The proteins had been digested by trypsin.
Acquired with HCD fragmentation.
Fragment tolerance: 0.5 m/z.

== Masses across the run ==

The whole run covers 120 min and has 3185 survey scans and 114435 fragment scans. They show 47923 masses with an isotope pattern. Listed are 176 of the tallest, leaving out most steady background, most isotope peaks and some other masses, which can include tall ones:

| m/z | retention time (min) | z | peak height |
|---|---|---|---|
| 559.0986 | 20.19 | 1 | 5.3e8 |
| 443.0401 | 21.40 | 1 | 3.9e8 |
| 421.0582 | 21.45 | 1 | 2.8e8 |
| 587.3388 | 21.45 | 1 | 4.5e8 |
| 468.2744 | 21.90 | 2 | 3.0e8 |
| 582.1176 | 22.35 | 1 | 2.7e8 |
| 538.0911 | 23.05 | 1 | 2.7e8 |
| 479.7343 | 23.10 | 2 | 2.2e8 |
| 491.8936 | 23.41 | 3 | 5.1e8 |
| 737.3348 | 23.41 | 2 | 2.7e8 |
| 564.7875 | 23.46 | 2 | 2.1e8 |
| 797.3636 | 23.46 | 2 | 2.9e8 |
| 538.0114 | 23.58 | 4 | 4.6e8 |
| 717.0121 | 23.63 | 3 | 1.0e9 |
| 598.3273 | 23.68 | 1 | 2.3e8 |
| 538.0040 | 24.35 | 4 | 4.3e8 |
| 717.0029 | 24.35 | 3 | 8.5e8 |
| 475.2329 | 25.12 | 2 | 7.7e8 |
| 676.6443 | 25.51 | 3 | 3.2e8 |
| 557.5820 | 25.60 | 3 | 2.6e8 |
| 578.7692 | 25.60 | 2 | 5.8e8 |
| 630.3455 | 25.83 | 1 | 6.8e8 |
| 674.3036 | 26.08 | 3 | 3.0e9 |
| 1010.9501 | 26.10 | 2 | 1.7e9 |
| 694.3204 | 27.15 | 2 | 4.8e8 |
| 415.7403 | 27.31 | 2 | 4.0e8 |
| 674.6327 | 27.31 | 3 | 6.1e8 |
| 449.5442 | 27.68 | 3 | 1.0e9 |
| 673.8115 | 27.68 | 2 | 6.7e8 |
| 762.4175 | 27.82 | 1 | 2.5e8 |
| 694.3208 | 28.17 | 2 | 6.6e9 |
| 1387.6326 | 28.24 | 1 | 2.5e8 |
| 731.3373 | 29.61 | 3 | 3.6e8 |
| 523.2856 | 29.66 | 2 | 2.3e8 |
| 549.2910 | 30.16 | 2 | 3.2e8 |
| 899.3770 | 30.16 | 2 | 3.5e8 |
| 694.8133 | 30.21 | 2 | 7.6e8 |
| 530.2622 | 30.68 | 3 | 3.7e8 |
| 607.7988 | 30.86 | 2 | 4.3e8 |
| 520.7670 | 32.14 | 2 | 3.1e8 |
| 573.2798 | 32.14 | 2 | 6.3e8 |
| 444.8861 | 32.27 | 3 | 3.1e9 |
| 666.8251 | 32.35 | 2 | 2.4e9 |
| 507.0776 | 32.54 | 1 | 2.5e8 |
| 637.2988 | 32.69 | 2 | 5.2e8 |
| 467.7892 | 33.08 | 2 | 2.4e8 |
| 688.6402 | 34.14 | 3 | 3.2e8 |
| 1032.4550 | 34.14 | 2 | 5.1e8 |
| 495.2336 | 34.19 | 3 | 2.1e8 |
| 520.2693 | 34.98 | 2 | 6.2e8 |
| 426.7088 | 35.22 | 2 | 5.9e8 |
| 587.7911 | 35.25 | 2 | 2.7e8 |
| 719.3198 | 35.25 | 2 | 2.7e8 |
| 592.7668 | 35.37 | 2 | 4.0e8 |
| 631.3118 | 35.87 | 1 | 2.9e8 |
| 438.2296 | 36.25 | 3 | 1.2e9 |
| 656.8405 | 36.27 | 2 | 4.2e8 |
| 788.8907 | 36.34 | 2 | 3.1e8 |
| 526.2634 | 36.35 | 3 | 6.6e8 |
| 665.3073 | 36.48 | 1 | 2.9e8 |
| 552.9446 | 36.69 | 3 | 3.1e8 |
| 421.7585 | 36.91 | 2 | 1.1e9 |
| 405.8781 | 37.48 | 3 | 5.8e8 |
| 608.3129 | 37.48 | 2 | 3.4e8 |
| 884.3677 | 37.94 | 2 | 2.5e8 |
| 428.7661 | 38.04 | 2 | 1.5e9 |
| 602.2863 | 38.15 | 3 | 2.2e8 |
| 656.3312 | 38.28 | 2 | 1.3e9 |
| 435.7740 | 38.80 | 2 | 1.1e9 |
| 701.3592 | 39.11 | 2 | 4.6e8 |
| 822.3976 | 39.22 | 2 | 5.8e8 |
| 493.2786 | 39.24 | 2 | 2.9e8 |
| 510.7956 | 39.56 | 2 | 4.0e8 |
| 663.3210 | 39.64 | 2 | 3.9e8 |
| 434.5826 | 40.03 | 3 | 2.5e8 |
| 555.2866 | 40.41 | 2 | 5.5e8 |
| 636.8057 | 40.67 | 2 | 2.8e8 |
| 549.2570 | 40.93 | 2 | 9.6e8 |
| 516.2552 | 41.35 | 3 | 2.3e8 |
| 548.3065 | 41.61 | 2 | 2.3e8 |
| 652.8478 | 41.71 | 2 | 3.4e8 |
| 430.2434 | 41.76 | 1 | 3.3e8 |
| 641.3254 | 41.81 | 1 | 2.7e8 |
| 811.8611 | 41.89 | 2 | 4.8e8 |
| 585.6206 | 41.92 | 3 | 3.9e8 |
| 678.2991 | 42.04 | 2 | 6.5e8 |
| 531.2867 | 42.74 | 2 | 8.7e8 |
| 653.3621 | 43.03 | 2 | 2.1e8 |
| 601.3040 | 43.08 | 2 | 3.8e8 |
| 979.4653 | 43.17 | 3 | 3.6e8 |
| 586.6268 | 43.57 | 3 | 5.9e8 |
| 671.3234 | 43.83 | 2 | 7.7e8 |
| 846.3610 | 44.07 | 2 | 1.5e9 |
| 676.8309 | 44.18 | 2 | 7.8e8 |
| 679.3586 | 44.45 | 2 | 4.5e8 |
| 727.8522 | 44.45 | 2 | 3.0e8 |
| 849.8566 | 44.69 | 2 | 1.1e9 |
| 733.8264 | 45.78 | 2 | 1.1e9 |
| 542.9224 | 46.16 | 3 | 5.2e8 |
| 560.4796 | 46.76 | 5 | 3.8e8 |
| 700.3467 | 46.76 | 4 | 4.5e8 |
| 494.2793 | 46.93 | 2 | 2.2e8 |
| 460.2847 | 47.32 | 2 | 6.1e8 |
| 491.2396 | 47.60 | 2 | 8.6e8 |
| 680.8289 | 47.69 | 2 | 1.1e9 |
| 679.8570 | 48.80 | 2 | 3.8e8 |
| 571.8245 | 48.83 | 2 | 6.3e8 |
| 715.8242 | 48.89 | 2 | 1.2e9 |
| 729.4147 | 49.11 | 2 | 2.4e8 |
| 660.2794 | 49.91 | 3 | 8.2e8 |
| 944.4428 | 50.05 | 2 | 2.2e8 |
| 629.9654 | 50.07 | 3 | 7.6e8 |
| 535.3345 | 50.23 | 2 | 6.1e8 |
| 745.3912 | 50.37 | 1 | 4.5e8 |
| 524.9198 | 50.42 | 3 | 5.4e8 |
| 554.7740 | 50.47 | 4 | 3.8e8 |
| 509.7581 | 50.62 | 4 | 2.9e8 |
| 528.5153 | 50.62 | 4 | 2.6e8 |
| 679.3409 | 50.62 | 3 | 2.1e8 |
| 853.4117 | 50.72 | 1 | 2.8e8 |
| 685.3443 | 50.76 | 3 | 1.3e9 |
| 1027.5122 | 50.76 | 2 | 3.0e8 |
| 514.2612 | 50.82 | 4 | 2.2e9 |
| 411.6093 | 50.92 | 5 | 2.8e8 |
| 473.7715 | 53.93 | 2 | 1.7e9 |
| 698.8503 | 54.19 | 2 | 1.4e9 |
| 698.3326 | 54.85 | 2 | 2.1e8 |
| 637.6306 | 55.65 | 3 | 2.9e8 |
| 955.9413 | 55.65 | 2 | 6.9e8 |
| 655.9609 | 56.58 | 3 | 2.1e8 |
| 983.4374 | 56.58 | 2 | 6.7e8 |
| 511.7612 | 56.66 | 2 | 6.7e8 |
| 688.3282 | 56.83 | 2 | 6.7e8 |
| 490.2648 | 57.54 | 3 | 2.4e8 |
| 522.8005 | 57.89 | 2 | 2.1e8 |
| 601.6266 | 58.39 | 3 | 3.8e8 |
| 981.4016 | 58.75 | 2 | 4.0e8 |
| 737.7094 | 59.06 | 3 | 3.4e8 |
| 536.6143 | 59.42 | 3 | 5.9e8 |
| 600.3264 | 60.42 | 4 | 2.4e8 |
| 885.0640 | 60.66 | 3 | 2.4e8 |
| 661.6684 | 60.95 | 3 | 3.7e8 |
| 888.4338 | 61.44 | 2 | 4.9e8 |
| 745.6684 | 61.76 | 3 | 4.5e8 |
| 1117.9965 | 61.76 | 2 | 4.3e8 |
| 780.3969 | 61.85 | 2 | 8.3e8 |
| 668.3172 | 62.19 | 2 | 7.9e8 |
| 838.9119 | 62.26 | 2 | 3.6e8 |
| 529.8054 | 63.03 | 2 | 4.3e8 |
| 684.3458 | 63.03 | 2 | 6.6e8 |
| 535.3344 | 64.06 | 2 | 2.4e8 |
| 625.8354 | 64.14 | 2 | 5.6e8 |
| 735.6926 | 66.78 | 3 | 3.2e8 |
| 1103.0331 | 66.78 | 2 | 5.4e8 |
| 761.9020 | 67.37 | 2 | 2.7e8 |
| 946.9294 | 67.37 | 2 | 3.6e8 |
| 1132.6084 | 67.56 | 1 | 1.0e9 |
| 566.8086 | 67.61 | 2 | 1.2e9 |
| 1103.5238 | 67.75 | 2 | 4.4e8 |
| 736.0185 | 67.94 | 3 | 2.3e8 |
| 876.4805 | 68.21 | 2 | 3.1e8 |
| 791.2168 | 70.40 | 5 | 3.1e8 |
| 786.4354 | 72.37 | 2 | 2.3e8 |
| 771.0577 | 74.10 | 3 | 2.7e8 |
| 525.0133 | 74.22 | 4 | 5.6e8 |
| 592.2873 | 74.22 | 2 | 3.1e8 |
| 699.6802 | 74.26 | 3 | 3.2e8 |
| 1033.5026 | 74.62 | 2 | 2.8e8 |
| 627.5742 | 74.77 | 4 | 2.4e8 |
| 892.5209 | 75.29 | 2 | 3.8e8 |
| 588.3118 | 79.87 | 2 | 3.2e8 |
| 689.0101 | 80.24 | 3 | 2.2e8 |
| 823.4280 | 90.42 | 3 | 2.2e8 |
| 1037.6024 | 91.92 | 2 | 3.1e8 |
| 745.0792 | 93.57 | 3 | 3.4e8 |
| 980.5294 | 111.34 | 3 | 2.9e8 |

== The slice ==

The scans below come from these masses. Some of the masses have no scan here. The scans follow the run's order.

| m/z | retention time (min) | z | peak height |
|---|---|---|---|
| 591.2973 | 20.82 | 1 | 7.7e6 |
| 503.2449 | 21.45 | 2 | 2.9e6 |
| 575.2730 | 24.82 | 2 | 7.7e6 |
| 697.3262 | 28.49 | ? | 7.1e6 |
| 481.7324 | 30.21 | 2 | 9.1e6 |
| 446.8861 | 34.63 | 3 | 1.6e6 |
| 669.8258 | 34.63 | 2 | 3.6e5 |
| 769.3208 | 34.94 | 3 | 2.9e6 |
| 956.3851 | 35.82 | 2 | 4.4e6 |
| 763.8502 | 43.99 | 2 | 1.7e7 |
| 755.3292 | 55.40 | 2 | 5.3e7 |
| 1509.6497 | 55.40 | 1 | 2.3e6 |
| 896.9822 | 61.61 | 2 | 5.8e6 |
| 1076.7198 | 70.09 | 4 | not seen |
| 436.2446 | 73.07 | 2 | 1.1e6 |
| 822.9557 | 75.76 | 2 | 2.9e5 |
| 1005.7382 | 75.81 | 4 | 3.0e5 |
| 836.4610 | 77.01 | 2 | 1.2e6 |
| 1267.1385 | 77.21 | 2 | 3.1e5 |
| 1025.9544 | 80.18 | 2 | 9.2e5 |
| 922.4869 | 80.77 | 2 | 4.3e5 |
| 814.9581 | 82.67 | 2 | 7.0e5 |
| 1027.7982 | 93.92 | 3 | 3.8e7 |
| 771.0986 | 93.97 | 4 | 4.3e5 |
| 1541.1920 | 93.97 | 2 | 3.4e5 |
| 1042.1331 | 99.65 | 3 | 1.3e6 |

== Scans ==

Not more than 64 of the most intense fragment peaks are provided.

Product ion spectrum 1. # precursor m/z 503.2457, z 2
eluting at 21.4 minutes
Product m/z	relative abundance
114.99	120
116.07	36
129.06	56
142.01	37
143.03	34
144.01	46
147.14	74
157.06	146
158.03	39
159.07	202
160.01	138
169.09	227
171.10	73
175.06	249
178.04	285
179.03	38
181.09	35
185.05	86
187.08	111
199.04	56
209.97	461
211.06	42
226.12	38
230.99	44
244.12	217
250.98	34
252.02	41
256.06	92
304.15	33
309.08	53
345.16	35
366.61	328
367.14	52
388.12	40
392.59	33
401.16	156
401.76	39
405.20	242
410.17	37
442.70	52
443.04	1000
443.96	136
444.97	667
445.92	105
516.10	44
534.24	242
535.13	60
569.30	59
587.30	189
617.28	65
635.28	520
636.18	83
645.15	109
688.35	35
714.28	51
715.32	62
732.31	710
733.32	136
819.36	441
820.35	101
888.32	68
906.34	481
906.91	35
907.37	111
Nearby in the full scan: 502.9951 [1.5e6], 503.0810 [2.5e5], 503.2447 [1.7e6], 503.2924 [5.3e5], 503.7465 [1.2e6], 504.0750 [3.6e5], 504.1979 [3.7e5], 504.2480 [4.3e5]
Interpretation: VSSPTETER (confidence 0.99)
Identified fragments:
y1-H2O+: 157.06
a2+: 159.07
b2-H2O+: 169.09
y1+: 175.06
b2+: 187.08
b3-H2O+: 256.06
y2+: 304.15
y6++: 366.61
y3-NH3+: 388.12
y7-H2O++: 401.16
y3+: 405.20
y7++: 410.17
y4+: 534.24
y4+ iso1: 535.13
y5-H2O+: 617.28
y5+: 635.28
y5+ iso1: 636.18
y6-H2O+: 714.28
y6-NH3+: 715.32
y6+: 732.31
y6+ iso1: 733.32
y7+: 819.36
y7+ iso1: 820.35
y8-H2O+: 888.32
y8+: 906.34

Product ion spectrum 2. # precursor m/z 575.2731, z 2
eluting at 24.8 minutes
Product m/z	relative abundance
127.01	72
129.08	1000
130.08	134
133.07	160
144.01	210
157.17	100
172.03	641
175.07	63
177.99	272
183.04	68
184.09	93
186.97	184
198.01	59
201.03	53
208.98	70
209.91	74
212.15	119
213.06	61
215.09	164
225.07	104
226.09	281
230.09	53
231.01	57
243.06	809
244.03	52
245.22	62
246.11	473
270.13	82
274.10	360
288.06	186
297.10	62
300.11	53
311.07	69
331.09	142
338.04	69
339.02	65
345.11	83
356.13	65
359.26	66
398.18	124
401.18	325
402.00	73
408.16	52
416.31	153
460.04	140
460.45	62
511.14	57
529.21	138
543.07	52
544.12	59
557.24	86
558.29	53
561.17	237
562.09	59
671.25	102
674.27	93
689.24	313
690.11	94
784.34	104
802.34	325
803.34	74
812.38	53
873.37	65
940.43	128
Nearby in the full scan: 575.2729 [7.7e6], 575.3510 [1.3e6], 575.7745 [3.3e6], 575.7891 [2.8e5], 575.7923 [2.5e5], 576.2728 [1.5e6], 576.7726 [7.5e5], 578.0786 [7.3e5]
Interpretation: EGSADETLATR (confidence 0.90)
Identified fragments:
y1+: 175.07
b2+: 186.97
a3+: 246.11
b3+: 274.10
b4+: 345.11
b5+ or y4+: 460.04
y5-NH3+: 544.12
y5+: 561.17
y5+ iso1: 562.09

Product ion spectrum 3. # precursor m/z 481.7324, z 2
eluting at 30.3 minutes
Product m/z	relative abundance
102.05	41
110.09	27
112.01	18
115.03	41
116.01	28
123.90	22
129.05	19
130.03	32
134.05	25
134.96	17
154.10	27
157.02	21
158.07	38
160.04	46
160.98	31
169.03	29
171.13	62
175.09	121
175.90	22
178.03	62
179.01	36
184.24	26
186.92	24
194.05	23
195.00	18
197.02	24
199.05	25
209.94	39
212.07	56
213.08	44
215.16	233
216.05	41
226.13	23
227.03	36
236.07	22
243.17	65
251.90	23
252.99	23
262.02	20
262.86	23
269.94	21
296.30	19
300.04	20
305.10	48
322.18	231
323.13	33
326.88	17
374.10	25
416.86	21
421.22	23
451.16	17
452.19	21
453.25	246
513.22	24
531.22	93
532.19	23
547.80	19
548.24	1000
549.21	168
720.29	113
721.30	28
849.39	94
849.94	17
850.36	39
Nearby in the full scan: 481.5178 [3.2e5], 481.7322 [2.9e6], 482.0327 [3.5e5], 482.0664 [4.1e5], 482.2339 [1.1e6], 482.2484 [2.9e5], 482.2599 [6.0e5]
Interpretation: IEGDPEFR (confidence 0.99)
Identified fragments:
y1-NH3+: 158.07
y1+: 175.09
a2+: 215.16
b2+: 243.17
y2+: 322.18
y4-NH3+: 531.22
y4-NH3+ iso1: 532.19
y4+: 548.24
y4+ iso1: 549.21
y6+: 720.29
y6+ iso1: 721.30
y7+: 849.39

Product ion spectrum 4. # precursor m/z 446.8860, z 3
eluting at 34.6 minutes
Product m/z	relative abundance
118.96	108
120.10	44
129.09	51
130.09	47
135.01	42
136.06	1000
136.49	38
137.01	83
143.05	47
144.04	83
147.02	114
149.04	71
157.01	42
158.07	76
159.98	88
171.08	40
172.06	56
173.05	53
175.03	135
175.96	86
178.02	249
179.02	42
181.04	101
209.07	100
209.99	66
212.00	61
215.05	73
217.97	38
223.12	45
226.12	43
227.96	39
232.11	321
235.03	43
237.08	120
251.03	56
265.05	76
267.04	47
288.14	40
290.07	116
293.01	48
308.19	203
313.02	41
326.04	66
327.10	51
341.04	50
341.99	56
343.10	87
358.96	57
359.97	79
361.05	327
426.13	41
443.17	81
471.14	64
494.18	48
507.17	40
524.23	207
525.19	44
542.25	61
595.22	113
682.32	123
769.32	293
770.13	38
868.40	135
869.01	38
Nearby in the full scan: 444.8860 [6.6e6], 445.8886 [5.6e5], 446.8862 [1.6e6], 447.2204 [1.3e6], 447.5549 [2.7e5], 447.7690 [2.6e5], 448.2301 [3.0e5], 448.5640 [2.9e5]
Interpretation: YGLHVSSAYEGR (confidence 0.99)
Identified fragments:
imm(Y): 136.06
y1-NH3+: 158.07
y1+: 175.03
y3++: 181.04
y2-NH3+: 215.05
y2+: 232.11
y3-H2O+: 343.10
y3+: 361.05
a4+: 443.17
b4+: 471.14
y4-NH3+: 507.17
y4+: 524.23
y4+ iso1: 525.19
y5+: 595.22
y6+: 682.32
y7+: 769.32
y7+ iso1: 770.13
y8+: 868.40

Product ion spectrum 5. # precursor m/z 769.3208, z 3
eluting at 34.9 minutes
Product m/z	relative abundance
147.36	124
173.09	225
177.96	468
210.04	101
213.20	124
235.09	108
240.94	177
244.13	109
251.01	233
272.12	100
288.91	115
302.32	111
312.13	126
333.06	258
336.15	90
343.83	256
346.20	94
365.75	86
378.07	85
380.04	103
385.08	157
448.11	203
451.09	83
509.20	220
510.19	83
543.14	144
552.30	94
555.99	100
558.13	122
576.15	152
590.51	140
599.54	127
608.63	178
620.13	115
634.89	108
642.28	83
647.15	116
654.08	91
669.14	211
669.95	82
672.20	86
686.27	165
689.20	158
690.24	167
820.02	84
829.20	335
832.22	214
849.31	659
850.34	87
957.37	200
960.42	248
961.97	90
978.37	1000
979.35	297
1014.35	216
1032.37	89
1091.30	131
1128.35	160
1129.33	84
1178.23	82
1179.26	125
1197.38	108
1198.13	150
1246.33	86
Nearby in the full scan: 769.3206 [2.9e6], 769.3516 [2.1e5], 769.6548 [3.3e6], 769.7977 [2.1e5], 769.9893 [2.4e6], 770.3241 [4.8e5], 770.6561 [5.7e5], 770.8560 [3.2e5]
Interpretation: IHEEC[+57.0215]C[+57.0215]QGNSLEC[+57.0215]LQDGEK (confidence 0.99)
Identified fragments:
b2+: 251.01
y3+: 333.06
b3+: 380.04
y4+: 448.11
b4+: 509.20
b4+ iso1: 510.19
y5-H2O+: 558.13
y5+: 576.15
b10++: 608.63
b5+: 669.14
b5+ iso1: 669.95
y6-NH3+: 672.20
y6+: 689.20
b6+: 829.20
y7-NH3+: 832.22
y7+: 849.31
y7+ iso1: 850.34
b7+: 957.37
y8+: 978.37
y8+ iso1: 979.35
b8+: 1014.35
b9+: 1128.35
b9+ iso1: 1129.33
b10-H2O+: 1197.38

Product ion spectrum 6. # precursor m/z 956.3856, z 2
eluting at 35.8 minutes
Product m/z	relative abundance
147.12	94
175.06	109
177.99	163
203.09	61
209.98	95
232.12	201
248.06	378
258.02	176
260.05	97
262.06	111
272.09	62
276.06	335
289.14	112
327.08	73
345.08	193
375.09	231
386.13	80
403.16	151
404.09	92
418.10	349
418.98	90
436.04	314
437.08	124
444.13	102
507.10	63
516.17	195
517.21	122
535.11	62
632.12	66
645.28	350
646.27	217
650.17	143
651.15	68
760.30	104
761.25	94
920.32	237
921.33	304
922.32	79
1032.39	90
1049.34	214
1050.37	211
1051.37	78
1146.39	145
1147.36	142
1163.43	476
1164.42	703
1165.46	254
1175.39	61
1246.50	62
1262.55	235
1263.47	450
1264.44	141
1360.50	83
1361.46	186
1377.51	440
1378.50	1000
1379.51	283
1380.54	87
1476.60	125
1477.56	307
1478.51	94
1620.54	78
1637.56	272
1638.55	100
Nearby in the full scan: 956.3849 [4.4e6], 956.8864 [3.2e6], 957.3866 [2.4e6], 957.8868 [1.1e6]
Interpretation: [+43.0058]-MTC[+57.0215]VDVNEC[+57.0215]DELNNR (confidence 0.75) or another sequence or form (confidence 0.25)
Identified fragments:
a1+: 147.12
y1+ or b1+: 175.06
a2+: 248.06
b2-H2O+: 258.02
y2-NH3+: 272.09
b2+: 276.06
y2+: 289.14
y3-NH3+: 386.13
y3+: 403.16
b3-H2O+: 418.10
b3-H2O+ iso1: 418.98
b3+: 436.04
b3+ iso1: 437.08
a4+: 507.10
y4+: 516.17
b4+: 535.11
b5-H2O+: 632.12
y5+: 645.28
b5+: 650.17
b5+ iso1: 651.15
y6+: 760.30
y7+: 920.32
y8-NH3+: 1032.39
y8+: 1049.34
y9-NH3+: 1146.39
y9+: 1163.43
y10+: 1262.55
y11-NH3+: 1360.50
y11+: 1377.51
b11-H2O+: 1378.50
b11-H2O+ iso1: 1379.51
y12+: 1476.60

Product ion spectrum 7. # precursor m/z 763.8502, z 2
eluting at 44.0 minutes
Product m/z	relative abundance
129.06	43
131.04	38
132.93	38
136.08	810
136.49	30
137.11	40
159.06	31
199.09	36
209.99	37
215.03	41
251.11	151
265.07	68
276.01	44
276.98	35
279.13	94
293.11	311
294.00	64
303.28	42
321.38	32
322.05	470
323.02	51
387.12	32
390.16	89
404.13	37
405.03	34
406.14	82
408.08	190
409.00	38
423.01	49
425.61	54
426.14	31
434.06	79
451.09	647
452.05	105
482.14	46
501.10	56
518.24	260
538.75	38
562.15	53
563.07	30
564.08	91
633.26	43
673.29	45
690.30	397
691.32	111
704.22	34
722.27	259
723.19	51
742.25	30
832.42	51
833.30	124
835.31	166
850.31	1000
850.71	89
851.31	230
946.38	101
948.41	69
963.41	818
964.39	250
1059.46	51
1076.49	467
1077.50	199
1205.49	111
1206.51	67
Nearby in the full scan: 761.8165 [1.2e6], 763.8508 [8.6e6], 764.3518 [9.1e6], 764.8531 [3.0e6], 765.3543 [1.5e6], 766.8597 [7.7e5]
Interpretation: [+43.0058]-DYELLC[+57.0215]GDNTRK (confidence 0.85) or another sequence or form (confidence 0.15)
Identified fragments:
y1-H2O+: 129.06
a1+: 131.04
imm(Y): 136.08
b1+: 159.06
y2+: 303.28
b2+: 322.05
y3-NH3+: 387.12
y3+: 404.13
a3+: 423.01
y7++: 425.61
b3-NH3+: 434.06
b3+: 451.09
b3+ iso1: 452.05
y8++: 482.14
y4+: 518.24
y9++: 538.75
b4+: 564.08
y5+: 633.26
y6-NH3+: 673.29
y6+: 690.30
y6+ iso1: 691.32
y7-H2O+: 832.42
y7-NH3+: 833.30
y7+: 850.31
y8-NH3+: 946.38
y8+: 963.41
y8+ iso1: 964.39
y9-NH3+: 1059.46
y9+: 1076.49
y9+ iso1: 1077.50
y10+: 1205.49

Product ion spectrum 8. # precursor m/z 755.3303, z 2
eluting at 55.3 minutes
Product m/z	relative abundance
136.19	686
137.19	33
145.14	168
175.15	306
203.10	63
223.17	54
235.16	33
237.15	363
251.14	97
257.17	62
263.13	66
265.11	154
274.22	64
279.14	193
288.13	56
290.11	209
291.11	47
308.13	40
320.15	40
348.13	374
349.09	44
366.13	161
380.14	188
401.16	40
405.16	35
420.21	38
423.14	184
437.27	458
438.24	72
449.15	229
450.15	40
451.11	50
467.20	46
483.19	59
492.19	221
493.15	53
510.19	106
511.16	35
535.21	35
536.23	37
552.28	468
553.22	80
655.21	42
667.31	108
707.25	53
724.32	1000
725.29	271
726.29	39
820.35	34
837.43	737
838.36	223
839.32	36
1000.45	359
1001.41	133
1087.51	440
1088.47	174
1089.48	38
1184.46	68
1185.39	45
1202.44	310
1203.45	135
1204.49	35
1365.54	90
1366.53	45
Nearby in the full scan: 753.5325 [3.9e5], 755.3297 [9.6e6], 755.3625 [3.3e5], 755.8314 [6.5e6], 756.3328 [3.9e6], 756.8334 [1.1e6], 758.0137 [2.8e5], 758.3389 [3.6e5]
Interpretation: [+43.0058]-TYDSYLGDDYVR (confidence 0.85) or another sequence or form (confidence 0.15)
Identified fragments:
imm(Y): 136.19
b1+: 145.14
y1+: 175.15
y2-NH3+: 257.17
y2+: 274.22
b2-H2O+: 290.11
b2+: 308.13
b3-H2O+: 405.16
y3-NH3+: 420.21
b3+: 423.14
y3+: 437.27
y3+ iso1: 438.24
b4-H2O+: 492.19
b4+: 510.19
b4+ iso1: 511.16
y4+: 552.28
y4+ iso1: 553.22
b5-H2O+: 655.21
y5+: 667.31
y6-NH3+: 707.25
y6+: 724.32
y6+ iso1: 725.29
y7-NH3+: 820.35
y7+: 837.43
y7+ iso1: 838.36
y8+: 1000.45
y8+ iso1: 1001.41
y9+: 1087.51
y9+ iso1: 1088.47
y10-H2O+: 1184.46
y10-H2O+ iso1: 1185.39
y10+: 1202.44
y10+ iso1: 1203.45
y11+: 1365.54
y11+ iso1: 1366.53

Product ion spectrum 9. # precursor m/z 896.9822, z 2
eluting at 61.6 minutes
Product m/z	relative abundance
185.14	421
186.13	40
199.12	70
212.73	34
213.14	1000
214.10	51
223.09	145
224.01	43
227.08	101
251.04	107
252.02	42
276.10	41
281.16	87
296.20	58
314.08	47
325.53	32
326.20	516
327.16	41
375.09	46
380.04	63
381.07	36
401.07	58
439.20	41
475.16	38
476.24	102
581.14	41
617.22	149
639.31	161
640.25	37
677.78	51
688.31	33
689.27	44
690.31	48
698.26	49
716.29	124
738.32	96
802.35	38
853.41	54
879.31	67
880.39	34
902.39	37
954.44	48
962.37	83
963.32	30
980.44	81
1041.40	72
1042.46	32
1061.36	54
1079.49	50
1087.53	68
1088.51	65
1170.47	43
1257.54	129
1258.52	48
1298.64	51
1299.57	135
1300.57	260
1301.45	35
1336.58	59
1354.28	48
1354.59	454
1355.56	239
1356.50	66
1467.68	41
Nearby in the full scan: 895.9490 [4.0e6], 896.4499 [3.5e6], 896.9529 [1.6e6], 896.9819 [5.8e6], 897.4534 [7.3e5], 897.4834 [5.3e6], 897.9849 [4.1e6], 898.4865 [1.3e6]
Interpretation: VILLPSESTDVYTVEK (confidence 0.99)
Identified fragments:
a2+: 185.14
b2+: 213.14
y2+: 276.10
b3+: 326.20
y3+: 375.09
b4+: 439.20
y4+: 476.24
y5+: 639.31
y5+ iso1: 640.25
y12++: 677.78
y6+: 738.32
y7+: 853.41
y8+: 954.44
y9+: 1041.40
y9+ iso1: 1042.46
y10+: 1170.47
y11+: 1257.54
y11+ iso1: 1258.52
b12-H2O+: 1299.57
y12-H2O+: 1336.58
y12+: 1354.59
y12+ iso1: 1355.56
y13+: 1467.68

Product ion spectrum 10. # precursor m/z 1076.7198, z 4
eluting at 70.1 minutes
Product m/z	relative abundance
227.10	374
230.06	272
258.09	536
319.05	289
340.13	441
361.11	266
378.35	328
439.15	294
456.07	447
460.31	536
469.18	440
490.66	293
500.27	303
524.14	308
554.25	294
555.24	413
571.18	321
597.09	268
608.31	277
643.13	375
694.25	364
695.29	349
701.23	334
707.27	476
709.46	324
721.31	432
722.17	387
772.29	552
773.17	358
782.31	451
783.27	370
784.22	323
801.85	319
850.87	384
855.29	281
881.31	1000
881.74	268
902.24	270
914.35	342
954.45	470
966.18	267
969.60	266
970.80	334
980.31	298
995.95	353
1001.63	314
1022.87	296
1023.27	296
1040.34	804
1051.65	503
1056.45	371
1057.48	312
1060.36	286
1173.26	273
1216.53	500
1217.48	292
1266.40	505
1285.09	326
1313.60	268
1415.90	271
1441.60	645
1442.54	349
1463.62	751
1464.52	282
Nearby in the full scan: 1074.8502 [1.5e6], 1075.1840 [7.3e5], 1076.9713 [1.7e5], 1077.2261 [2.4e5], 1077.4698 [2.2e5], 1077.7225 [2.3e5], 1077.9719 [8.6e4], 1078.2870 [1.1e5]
Interpretation: ISC[+57.0215]QFM[+15.9949]PC[+57.0215]PELPPNC[+57.0215]IEAVVAADSC[+57.0215]PQC[+57.0215]GQVGC[+57.0215]VHSGR (confidence 0.90)
Identified fragments:
y3+: 319.05
b3+: 361.11
y4-NH3+: 439.15
y4+: 456.07
y9++: 500.27
y5+: 555.24
a5+: 608.31
y13++: 721.31
y7+: 772.29
y7+ iso1: 773.17
y22+++: 782.31
y16++: 902.24
y19++: 1022.87
b8+: 1040.34
y10+: 1056.45
y10+ iso1: 1057.48
y11+: 1216.53
y11+ iso1: 1217.48
b10+: 1266.40
y13+: 1441.60
y13+ iso1: 1442.54
y27++: 1463.62

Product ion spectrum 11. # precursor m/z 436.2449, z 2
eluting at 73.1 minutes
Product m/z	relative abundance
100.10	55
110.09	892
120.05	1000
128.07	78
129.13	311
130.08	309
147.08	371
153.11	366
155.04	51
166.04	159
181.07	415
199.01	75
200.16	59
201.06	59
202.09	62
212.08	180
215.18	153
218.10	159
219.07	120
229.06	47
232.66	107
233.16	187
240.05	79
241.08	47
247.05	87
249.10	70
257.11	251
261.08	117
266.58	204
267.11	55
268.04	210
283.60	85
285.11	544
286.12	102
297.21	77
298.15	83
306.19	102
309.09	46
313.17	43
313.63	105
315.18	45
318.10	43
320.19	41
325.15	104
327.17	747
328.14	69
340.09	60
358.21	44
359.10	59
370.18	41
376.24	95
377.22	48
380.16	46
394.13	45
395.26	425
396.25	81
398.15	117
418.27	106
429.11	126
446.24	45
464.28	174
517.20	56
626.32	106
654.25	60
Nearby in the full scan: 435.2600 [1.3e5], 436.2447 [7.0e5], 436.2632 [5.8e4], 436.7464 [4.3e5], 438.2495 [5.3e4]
Interpretation: KVVHM[+15.9949]NK (confidence 0.55) or another sequence or form (confidence 0.45)
Identified fragments:
imm(H): 110.09
y1-H2O+: 129.13
y1+: 147.08
y2+: 261.08
b3-H2O+: 309.09
b3+: 327.17
b4-H2O+: 446.24
b4+: 464.28

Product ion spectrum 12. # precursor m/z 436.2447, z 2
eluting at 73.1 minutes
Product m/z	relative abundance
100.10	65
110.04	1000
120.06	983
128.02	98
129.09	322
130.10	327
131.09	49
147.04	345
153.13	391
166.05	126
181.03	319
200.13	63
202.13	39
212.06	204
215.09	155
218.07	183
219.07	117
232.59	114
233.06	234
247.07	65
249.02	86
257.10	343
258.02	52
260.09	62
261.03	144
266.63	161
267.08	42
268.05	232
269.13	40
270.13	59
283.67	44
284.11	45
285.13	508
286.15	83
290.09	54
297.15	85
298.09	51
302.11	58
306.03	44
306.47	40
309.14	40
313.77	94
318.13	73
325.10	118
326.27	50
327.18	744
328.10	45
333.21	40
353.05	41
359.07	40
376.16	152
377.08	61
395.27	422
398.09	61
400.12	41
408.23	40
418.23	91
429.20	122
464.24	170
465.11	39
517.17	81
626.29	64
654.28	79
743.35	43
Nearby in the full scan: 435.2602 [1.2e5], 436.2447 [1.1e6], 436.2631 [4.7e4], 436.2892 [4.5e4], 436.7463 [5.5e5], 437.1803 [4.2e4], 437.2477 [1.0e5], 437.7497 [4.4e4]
Interpretation: KVVHM[+15.9949]NK (confidence 0.95)
Identified fragments:
imm(H): 110.04
y1-H2O+: 129.09
y1+: 147.04
a2+: 200.13
b4++: 232.59
y2+: 261.03
b3-H2O+: 309.14
b3+: 327.18
y3+: 408.23
b4+: 464.24
b4+ iso1: 465.11
y5-H2O+: 626.29
y6+: 743.35

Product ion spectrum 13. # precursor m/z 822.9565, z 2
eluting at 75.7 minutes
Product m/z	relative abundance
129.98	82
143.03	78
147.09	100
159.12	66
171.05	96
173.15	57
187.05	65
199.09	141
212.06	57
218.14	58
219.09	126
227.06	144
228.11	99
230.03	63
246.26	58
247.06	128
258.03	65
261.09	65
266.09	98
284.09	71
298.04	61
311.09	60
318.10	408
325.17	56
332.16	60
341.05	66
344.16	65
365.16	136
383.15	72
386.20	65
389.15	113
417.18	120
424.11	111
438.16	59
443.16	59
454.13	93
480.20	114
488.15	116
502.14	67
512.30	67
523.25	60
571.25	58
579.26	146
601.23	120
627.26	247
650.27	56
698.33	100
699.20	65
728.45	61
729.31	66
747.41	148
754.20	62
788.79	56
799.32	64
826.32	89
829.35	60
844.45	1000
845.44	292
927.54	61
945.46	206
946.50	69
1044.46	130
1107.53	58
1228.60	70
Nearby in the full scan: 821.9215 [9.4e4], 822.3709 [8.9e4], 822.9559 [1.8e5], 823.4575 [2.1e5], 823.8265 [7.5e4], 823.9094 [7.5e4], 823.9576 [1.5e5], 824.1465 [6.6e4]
Interpretation: GLM[+15.9949]VALVTPPAVFDAK (confidence 0.98)
Identified fragments:
y1-NH3+: 129.98
a2+: 143.03
y1+: 147.09
b2+: 171.05
y2+: 218.14
b3+: 318.10
a4+: 389.15
b4+: 417.18
y4+: 480.20
b5+: 488.15
y5+: 579.26
b6+: 601.23
y6+: 650.27
y7-H2O+: 729.31
y7+: 747.41
y8-H2O+: 826.32
y8+: 844.45
y8+ iso1: 845.44
y9-H2O+: 927.54
y9+: 945.46
y9+ iso1: 946.50
y10+: 1044.46
y12+: 1228.60

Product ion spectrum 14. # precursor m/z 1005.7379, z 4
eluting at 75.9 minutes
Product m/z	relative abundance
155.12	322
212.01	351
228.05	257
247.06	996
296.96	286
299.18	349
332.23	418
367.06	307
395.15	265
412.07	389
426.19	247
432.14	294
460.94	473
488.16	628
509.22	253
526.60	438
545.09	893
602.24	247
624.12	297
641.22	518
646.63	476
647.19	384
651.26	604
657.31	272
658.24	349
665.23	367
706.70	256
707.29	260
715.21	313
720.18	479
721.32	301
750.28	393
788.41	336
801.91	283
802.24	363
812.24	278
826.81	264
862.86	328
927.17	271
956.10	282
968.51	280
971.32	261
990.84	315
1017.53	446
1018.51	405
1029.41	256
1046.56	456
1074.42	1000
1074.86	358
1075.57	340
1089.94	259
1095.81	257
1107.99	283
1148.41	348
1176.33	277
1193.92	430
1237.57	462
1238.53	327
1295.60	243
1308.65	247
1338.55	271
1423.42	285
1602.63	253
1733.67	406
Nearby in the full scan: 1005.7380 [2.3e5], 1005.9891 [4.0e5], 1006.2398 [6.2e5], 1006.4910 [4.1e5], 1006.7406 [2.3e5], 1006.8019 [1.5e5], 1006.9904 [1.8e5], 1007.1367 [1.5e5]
Interpretation: YM[+57.0215]GSHIPESPLQFYVNYPNSGSVSAYGPGLVYGVANK (confidence 0.15) or YMGSH[+57.0215]IPESPLQFYVNYPNSGSVSAYGPGLVYGVANK (confidence 0.10) or [+57.0215]-YMGSHIPESPLQFYVNYPNSGSVSAYGPGLVYGVANK (confidence 0.05) or another sequence or form (confidence 0.70)
Positional isomers that this scan does not fully resolve.
Identified fragments under the best match:
y3+: 332.23
y8++: 432.14
y9++: 460.94
y5+: 488.16
y10++: 509.22
y6+: 651.26
y7+: 750.28
y10+: 1017.53
y11+: 1074.42
y22++: 1107.99
b19++: 1148.41
y12+: 1237.57
y13+: 1308.65

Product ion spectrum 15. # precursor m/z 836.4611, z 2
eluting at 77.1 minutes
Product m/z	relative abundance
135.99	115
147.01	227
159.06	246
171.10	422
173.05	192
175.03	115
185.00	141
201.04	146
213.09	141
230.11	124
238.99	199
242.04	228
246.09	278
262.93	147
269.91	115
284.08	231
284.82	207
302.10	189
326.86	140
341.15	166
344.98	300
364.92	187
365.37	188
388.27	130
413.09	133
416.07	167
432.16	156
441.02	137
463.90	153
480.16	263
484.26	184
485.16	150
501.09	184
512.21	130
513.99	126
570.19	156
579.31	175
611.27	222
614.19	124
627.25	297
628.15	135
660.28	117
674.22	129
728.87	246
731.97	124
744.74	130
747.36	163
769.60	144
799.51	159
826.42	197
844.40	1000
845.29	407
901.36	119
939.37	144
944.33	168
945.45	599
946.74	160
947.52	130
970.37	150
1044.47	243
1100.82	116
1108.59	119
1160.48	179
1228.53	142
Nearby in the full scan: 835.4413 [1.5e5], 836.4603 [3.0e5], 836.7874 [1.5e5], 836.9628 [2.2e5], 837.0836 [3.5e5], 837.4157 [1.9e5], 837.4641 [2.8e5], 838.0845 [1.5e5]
Interpretation: no peptide assigned

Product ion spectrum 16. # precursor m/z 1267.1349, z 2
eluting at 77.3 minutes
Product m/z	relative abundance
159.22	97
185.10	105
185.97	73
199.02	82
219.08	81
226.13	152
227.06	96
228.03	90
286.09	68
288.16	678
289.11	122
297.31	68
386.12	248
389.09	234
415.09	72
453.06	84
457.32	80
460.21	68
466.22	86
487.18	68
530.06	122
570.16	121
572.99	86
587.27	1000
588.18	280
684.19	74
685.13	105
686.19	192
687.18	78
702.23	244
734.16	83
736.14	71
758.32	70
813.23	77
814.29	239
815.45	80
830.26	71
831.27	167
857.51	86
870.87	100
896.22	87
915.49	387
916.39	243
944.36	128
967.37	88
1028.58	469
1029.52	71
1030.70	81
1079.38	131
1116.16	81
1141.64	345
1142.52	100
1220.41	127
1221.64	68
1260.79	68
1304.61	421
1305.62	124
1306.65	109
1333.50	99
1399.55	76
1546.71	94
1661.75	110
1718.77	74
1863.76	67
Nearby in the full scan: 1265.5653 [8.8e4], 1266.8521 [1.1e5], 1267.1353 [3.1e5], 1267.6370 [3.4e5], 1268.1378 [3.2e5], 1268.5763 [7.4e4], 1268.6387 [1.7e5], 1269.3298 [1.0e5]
Interpretation: ALTPQC[+57.0215]GSGDELYIITGAVPSDLR (confidence 0.99)
Identified fragments:
b2+: 185.10
b3+: 286.09
y2+: 288.16
y3-NH3+: 386.12
y5-NH3+: 570.16
y5+: 587.27
y5+ iso1: 588.18
y8+: 814.29
y15++: 831.27
y9+: 915.49
y9+ iso1: 916.39
y10+: 1028.58
y10+ iso1: 1029.52
y11+: 1141.64
y11+ iso1: 1142.52
y12+: 1304.61
y12+ iso1: 1305.62
y14+: 1546.71
y15+: 1661.75
y16+: 1718.77

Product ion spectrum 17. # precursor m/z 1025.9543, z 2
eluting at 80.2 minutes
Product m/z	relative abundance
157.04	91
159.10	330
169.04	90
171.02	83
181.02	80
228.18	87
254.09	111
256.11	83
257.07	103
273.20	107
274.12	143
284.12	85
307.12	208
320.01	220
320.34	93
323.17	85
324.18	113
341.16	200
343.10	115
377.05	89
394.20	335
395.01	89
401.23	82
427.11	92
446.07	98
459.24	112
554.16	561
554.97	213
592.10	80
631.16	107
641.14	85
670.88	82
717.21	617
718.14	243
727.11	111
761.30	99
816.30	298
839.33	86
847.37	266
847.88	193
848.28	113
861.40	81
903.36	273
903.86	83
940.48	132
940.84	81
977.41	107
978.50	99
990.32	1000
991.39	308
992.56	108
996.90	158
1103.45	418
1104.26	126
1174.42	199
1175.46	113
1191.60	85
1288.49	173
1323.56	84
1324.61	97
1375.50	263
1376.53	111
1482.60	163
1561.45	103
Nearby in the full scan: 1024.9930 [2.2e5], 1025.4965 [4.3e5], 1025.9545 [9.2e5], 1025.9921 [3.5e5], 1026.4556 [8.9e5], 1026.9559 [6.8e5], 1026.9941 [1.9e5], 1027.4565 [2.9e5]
Interpretation: GLFGDWSNAISSVYC[+57.0215]SC[+57.0215]K (confidence 0.99)
Identified fragments:
imm(W): 159.10
b2+: 171.02
y2+: 307.12
y3-NH3+: 377.05
y3+: 394.20
y3+ iso1: 395.01
y4+: 554.16
y4+ iso1: 554.97
y5+: 717.21
y5+ iso1: 718.14
y6+: 816.30
y7+: 903.36
y16++: 940.84
y8+: 990.32
y8+ iso1: 991.39
y9+: 1103.45
y9+ iso1: 1104.26
y10+: 1174.42
y10+ iso1: 1175.46
y11+: 1288.49
y12+: 1375.50
y12+ iso1: 1376.53

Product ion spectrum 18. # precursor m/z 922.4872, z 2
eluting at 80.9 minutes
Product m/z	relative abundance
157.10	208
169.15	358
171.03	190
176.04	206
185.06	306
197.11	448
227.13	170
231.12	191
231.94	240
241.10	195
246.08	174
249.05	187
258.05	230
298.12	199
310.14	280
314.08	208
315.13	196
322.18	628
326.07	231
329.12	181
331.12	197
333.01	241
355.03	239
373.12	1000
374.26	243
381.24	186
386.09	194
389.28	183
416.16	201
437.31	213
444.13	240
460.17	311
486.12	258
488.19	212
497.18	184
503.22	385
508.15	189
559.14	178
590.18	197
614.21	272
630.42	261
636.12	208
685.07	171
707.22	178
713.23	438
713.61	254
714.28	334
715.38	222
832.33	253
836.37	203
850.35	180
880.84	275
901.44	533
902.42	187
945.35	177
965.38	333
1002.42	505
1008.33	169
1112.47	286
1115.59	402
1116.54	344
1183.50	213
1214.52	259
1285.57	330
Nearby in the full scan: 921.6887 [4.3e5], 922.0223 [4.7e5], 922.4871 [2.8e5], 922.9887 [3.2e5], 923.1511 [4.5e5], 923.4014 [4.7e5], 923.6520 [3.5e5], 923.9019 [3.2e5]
Interpretation: ALLTC[+57.0215]AVLGLC[+57.0215]LADPEK (confidence 0.99)
Identified fragments:
a2+: 157.10
b2+: 185.06
y2-H2O+: 258.05
b3+: 298.12
y3+: 373.12
y3+ iso1: 374.26
b4-H2O+: 381.24
y4+: 488.19
y5+ or b5+: 559.14
b6+: 630.42
y7+: 832.33
y8+: 945.35
y9+: 1002.42
y10+: 1115.59
y10+ iso1: 1116.54
y11+: 1214.52
y12+: 1285.57

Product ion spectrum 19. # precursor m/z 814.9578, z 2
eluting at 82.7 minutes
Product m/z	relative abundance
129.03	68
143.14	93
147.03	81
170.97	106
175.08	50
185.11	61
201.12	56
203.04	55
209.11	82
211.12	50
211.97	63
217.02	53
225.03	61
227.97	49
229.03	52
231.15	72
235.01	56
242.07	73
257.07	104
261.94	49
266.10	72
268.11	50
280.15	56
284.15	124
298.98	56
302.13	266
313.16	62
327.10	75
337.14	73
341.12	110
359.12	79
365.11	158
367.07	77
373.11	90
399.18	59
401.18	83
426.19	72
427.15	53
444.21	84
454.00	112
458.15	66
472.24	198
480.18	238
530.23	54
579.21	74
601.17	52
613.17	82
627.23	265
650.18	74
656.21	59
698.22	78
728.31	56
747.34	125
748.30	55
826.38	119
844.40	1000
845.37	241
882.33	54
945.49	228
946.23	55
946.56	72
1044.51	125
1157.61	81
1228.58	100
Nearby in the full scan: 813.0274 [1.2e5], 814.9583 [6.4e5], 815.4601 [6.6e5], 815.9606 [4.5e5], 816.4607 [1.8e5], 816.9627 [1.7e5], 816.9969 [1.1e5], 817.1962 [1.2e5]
Against scan 13, this peptide measures about 16.00 Da lighter. Recurring here: scan 13's y4+, y5+, y6+, y7+, y8+, y9+, y10+ and y12+. Shifted by that mass: that scan's b3+ to 302.13, b4+ to 401.18, b5+ to 472.24.
Interpretation: GLMVALVTPPAVFDAK (confidence 0.98)
Identified fragments:
y1-H2O+: 129.03
a2+: 143.14
y1+: 147.03
b2+: 170.97
y2-NH3+: 201.12
b3-H2O+: 284.15
b3+: 302.13
a4+: 373.11
b4+: 401.18
a5+: 444.21
b5+: 472.24
y4+: 480.18
y5+: 579.21
y6+: 650.18
y7+: 747.34
y7+ iso1: 748.30
y8-H2O+: 826.38
y8+: 844.40
y8+ iso1: 845.37
b9+: 882.33
y9+: 945.49
y10+: 1044.51
y11+: 1157.61
y12+: 1228.58

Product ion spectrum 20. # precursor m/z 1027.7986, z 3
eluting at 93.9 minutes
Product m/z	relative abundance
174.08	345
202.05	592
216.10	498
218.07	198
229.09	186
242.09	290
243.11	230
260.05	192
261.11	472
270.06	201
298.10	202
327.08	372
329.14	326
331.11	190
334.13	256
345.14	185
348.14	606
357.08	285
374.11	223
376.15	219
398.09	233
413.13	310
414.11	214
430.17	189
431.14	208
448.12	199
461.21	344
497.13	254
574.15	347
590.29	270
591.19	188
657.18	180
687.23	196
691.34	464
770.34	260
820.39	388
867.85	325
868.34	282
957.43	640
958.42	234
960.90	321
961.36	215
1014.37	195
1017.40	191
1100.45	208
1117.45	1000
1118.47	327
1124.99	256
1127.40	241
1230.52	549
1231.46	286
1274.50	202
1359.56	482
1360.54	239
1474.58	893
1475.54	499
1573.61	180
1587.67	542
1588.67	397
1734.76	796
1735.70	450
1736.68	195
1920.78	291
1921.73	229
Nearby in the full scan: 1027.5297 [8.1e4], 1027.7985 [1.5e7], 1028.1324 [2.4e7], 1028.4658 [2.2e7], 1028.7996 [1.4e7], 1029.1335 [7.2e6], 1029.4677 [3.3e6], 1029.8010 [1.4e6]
Interpretation: NSGDGC[+57.0215]LESQLSVFLDEIC[+57.0215]HETELSNK (confidence 0.99)
Identified fragments:
a2+: 174.08
b2+: 202.05
b5++: 216.10
b3-NH3+: 242.09
y2+: 261.11
y3-NH3+: 331.11
y3+: 348.14
b4-NH3+: 357.08
b4+: 374.11
b5-H2O+: 413.13
b5+: 431.14
y4+: 461.21
b6-NH3+: 574.15
y5+: 590.29
b7-NH3+: 687.23
y6+: 691.34
y7+: 820.39
y14++: 867.85
y8+: 957.43
y8+ iso1: 958.42
y16++: 960.90
y17++: 1017.40
y9-NH3+: 1100.45
y9+: 1117.45
y9+ iso1: 1118.47
y19++: 1124.99
y10+: 1230.52
y11+: 1359.56
y11+ iso1: 1360.54
y12+: 1474.58
y12+ iso1: 1475.54
y13+: 1587.67
y13+ iso1: 1588.67
y14+: 1734.76
y14+ iso1: 1735.70
y16+: 1920.78
y16+ iso1: 1921.73

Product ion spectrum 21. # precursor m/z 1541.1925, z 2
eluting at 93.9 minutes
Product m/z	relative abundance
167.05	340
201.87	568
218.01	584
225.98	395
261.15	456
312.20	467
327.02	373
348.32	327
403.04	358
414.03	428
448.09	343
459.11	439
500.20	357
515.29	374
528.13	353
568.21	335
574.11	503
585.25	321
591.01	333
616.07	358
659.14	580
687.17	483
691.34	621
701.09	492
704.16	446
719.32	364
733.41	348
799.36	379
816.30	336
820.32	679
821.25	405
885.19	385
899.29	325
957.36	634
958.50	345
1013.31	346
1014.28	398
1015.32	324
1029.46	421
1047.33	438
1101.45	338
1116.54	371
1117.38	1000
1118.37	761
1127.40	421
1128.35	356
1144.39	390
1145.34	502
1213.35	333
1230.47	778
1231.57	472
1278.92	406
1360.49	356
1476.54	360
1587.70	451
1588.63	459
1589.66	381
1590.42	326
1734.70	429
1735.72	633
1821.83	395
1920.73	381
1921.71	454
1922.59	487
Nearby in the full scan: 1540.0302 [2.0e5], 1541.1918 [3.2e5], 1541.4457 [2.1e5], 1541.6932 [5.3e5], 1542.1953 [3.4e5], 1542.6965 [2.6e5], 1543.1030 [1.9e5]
The same neutral mass as scan 20, at another charge and at about the same time. Recurring here: scan 20's y6+, y7+, y8+, y9+, y10+, y13+, y14+ and y16+.
Interpretation: NSGDGC[+57.0215]LESQLSVFLDEIC[+57.0215]HETELSNK (confidence 0.99)
Identified fragments:
b2+: 201.87
y2+: 261.15
a5+: 403.04
b5-NH3+: 414.03
b6-NH3+: 574.11
b6+: 591.01
b7-NH3+: 687.17
y6+: 691.34
b7+: 704.16
y7+: 820.32
y7+ iso1: 821.25
y8+: 957.36
y8+ iso1: 958.50
y9+: 1117.38
y9+ iso1: 1118.37
b11-NH3+: 1144.39
y10+: 1230.47
y10+ iso1: 1231.57
b14-H2O+: 1476.54
y13+: 1587.70
y13+ iso1: 1588.63
y14+: 1734.70
y16+: 1920.73
y16+ iso1: 1921.71

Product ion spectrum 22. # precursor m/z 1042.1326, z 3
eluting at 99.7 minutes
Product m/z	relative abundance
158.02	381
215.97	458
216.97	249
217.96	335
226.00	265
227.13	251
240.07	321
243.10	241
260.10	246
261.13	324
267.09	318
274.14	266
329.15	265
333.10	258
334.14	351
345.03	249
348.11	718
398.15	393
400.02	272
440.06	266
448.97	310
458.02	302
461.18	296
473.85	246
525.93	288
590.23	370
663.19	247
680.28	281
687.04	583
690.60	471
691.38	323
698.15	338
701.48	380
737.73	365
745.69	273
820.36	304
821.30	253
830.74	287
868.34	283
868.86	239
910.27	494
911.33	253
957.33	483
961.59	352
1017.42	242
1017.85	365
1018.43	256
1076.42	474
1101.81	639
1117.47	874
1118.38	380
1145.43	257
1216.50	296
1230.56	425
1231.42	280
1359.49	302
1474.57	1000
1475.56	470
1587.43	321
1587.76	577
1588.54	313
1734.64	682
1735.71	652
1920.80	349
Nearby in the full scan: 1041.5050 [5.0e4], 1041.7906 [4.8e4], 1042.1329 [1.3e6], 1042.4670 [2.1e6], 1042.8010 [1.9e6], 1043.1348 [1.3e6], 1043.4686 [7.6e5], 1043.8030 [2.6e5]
Compared with scan 20, this peptide measures about 43.00 Da heavier. Shared peaks include that scan's y10+, y11+, y12+, y13+, y14+, y14++, y16+ and y17++.
Interpretation: [+43.0058]-NSGDGC[+57.0215]LESQLSVFLDEIC[+57.0215]HETELSNK (confidence 0.80) or another sequence or form (confidence 0.20)
Identified fragments:
b1+: 158.02
y2-H2O+: 243.10
y2+: 261.13
a3+: 274.14
y3+: 348.11
b4-NH3+: 400.02
y4+: 461.18
y5+: 590.23
y11++: 680.28
y12++: 737.73
y7+: 820.36
y14++: 868.34
y8+: 957.33
y17++: 1017.85
y9+: 1117.47
y9+ iso1: 1118.38
y10+: 1230.56
y10+ iso1: 1231.42
y11+: 1359.49
y12+: 1474.57
y12+ iso1: 1475.56
y13+: 1587.76
y14+: 1734.64
y14+ iso1: 1735.71
y16+: 1920.80

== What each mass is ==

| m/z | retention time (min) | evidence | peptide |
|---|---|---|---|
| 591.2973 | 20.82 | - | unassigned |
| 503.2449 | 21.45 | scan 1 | VSSPTETER |
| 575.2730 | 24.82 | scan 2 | EGSADETLATR |
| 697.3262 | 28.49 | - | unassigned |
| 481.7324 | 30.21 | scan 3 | IEGDPEFR |
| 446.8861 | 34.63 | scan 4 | YGLHVSSAYEGR |
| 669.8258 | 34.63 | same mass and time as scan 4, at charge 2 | YGLHVSSAYEGR |
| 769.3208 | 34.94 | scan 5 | IHEEC[+57.0215]C[+57.0215]QGNSLEC[+57.0215]LQDGEK |
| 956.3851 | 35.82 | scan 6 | [+43.0058]-MTC[+57.0215]VDVNEC[+57.0215]DELNNR (uncertain) |
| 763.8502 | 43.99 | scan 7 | [+43.0058]-DYELLC[+57.0215]GDNTRK |
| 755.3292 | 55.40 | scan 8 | [+43.0058]-TYDSYLGDDYVR |
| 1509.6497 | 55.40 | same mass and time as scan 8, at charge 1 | [+43.0058]-TYDSYLGDDYVR |
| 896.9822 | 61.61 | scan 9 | VILLPSESTDVYTVEK |
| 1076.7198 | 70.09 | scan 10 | ISC[+57.0215]QFM[+15.9949]PC[+57.0215]PELPPNC[+57.0215]IEAVVAADSC[+57.0215]PQC[+57.0215]GQVGC[+57.0215]VHSGR |
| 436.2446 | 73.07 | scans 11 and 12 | KVVHM[+15.9949]NK |
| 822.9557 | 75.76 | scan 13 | GLM[+15.9949]VALVTPPAVFDAK |
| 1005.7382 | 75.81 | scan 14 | YM[+57.0215]GSHIPESPLQFYVNYPNSGSVSAYGPGLVYGVANK (only a guess) |
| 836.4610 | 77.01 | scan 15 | unassigned |
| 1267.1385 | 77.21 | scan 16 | ALTPQC[+57.0215]GSGDELYIITGAVPSDLR |
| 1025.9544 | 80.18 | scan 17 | GLFGDWSNAISSVYC[+57.0215]SC[+57.0215]K |
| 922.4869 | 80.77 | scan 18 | ALLTC[+57.0215]AVLGLC[+57.0215]LADPEK |
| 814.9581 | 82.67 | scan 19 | GLMVALVTPPAVFDAK |
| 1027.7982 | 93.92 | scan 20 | NSGDGC[+57.0215]LESQLSVFLDEIC[+57.0215]HETELSNK |
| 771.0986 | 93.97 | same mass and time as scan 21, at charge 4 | NSGDGC[+57.0215]LESQLSVFLDEIC[+57.0215]HETELSNK |
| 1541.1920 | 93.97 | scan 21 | NSGDGC[+57.0215]LESQLSVFLDEIC[+57.0215]HETELSNK |
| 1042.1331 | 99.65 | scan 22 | [+43.0058]-NSGDGC[+57.0215]LESQLSVFLDEIC[+57.0215]HETELSNK (uncertain) |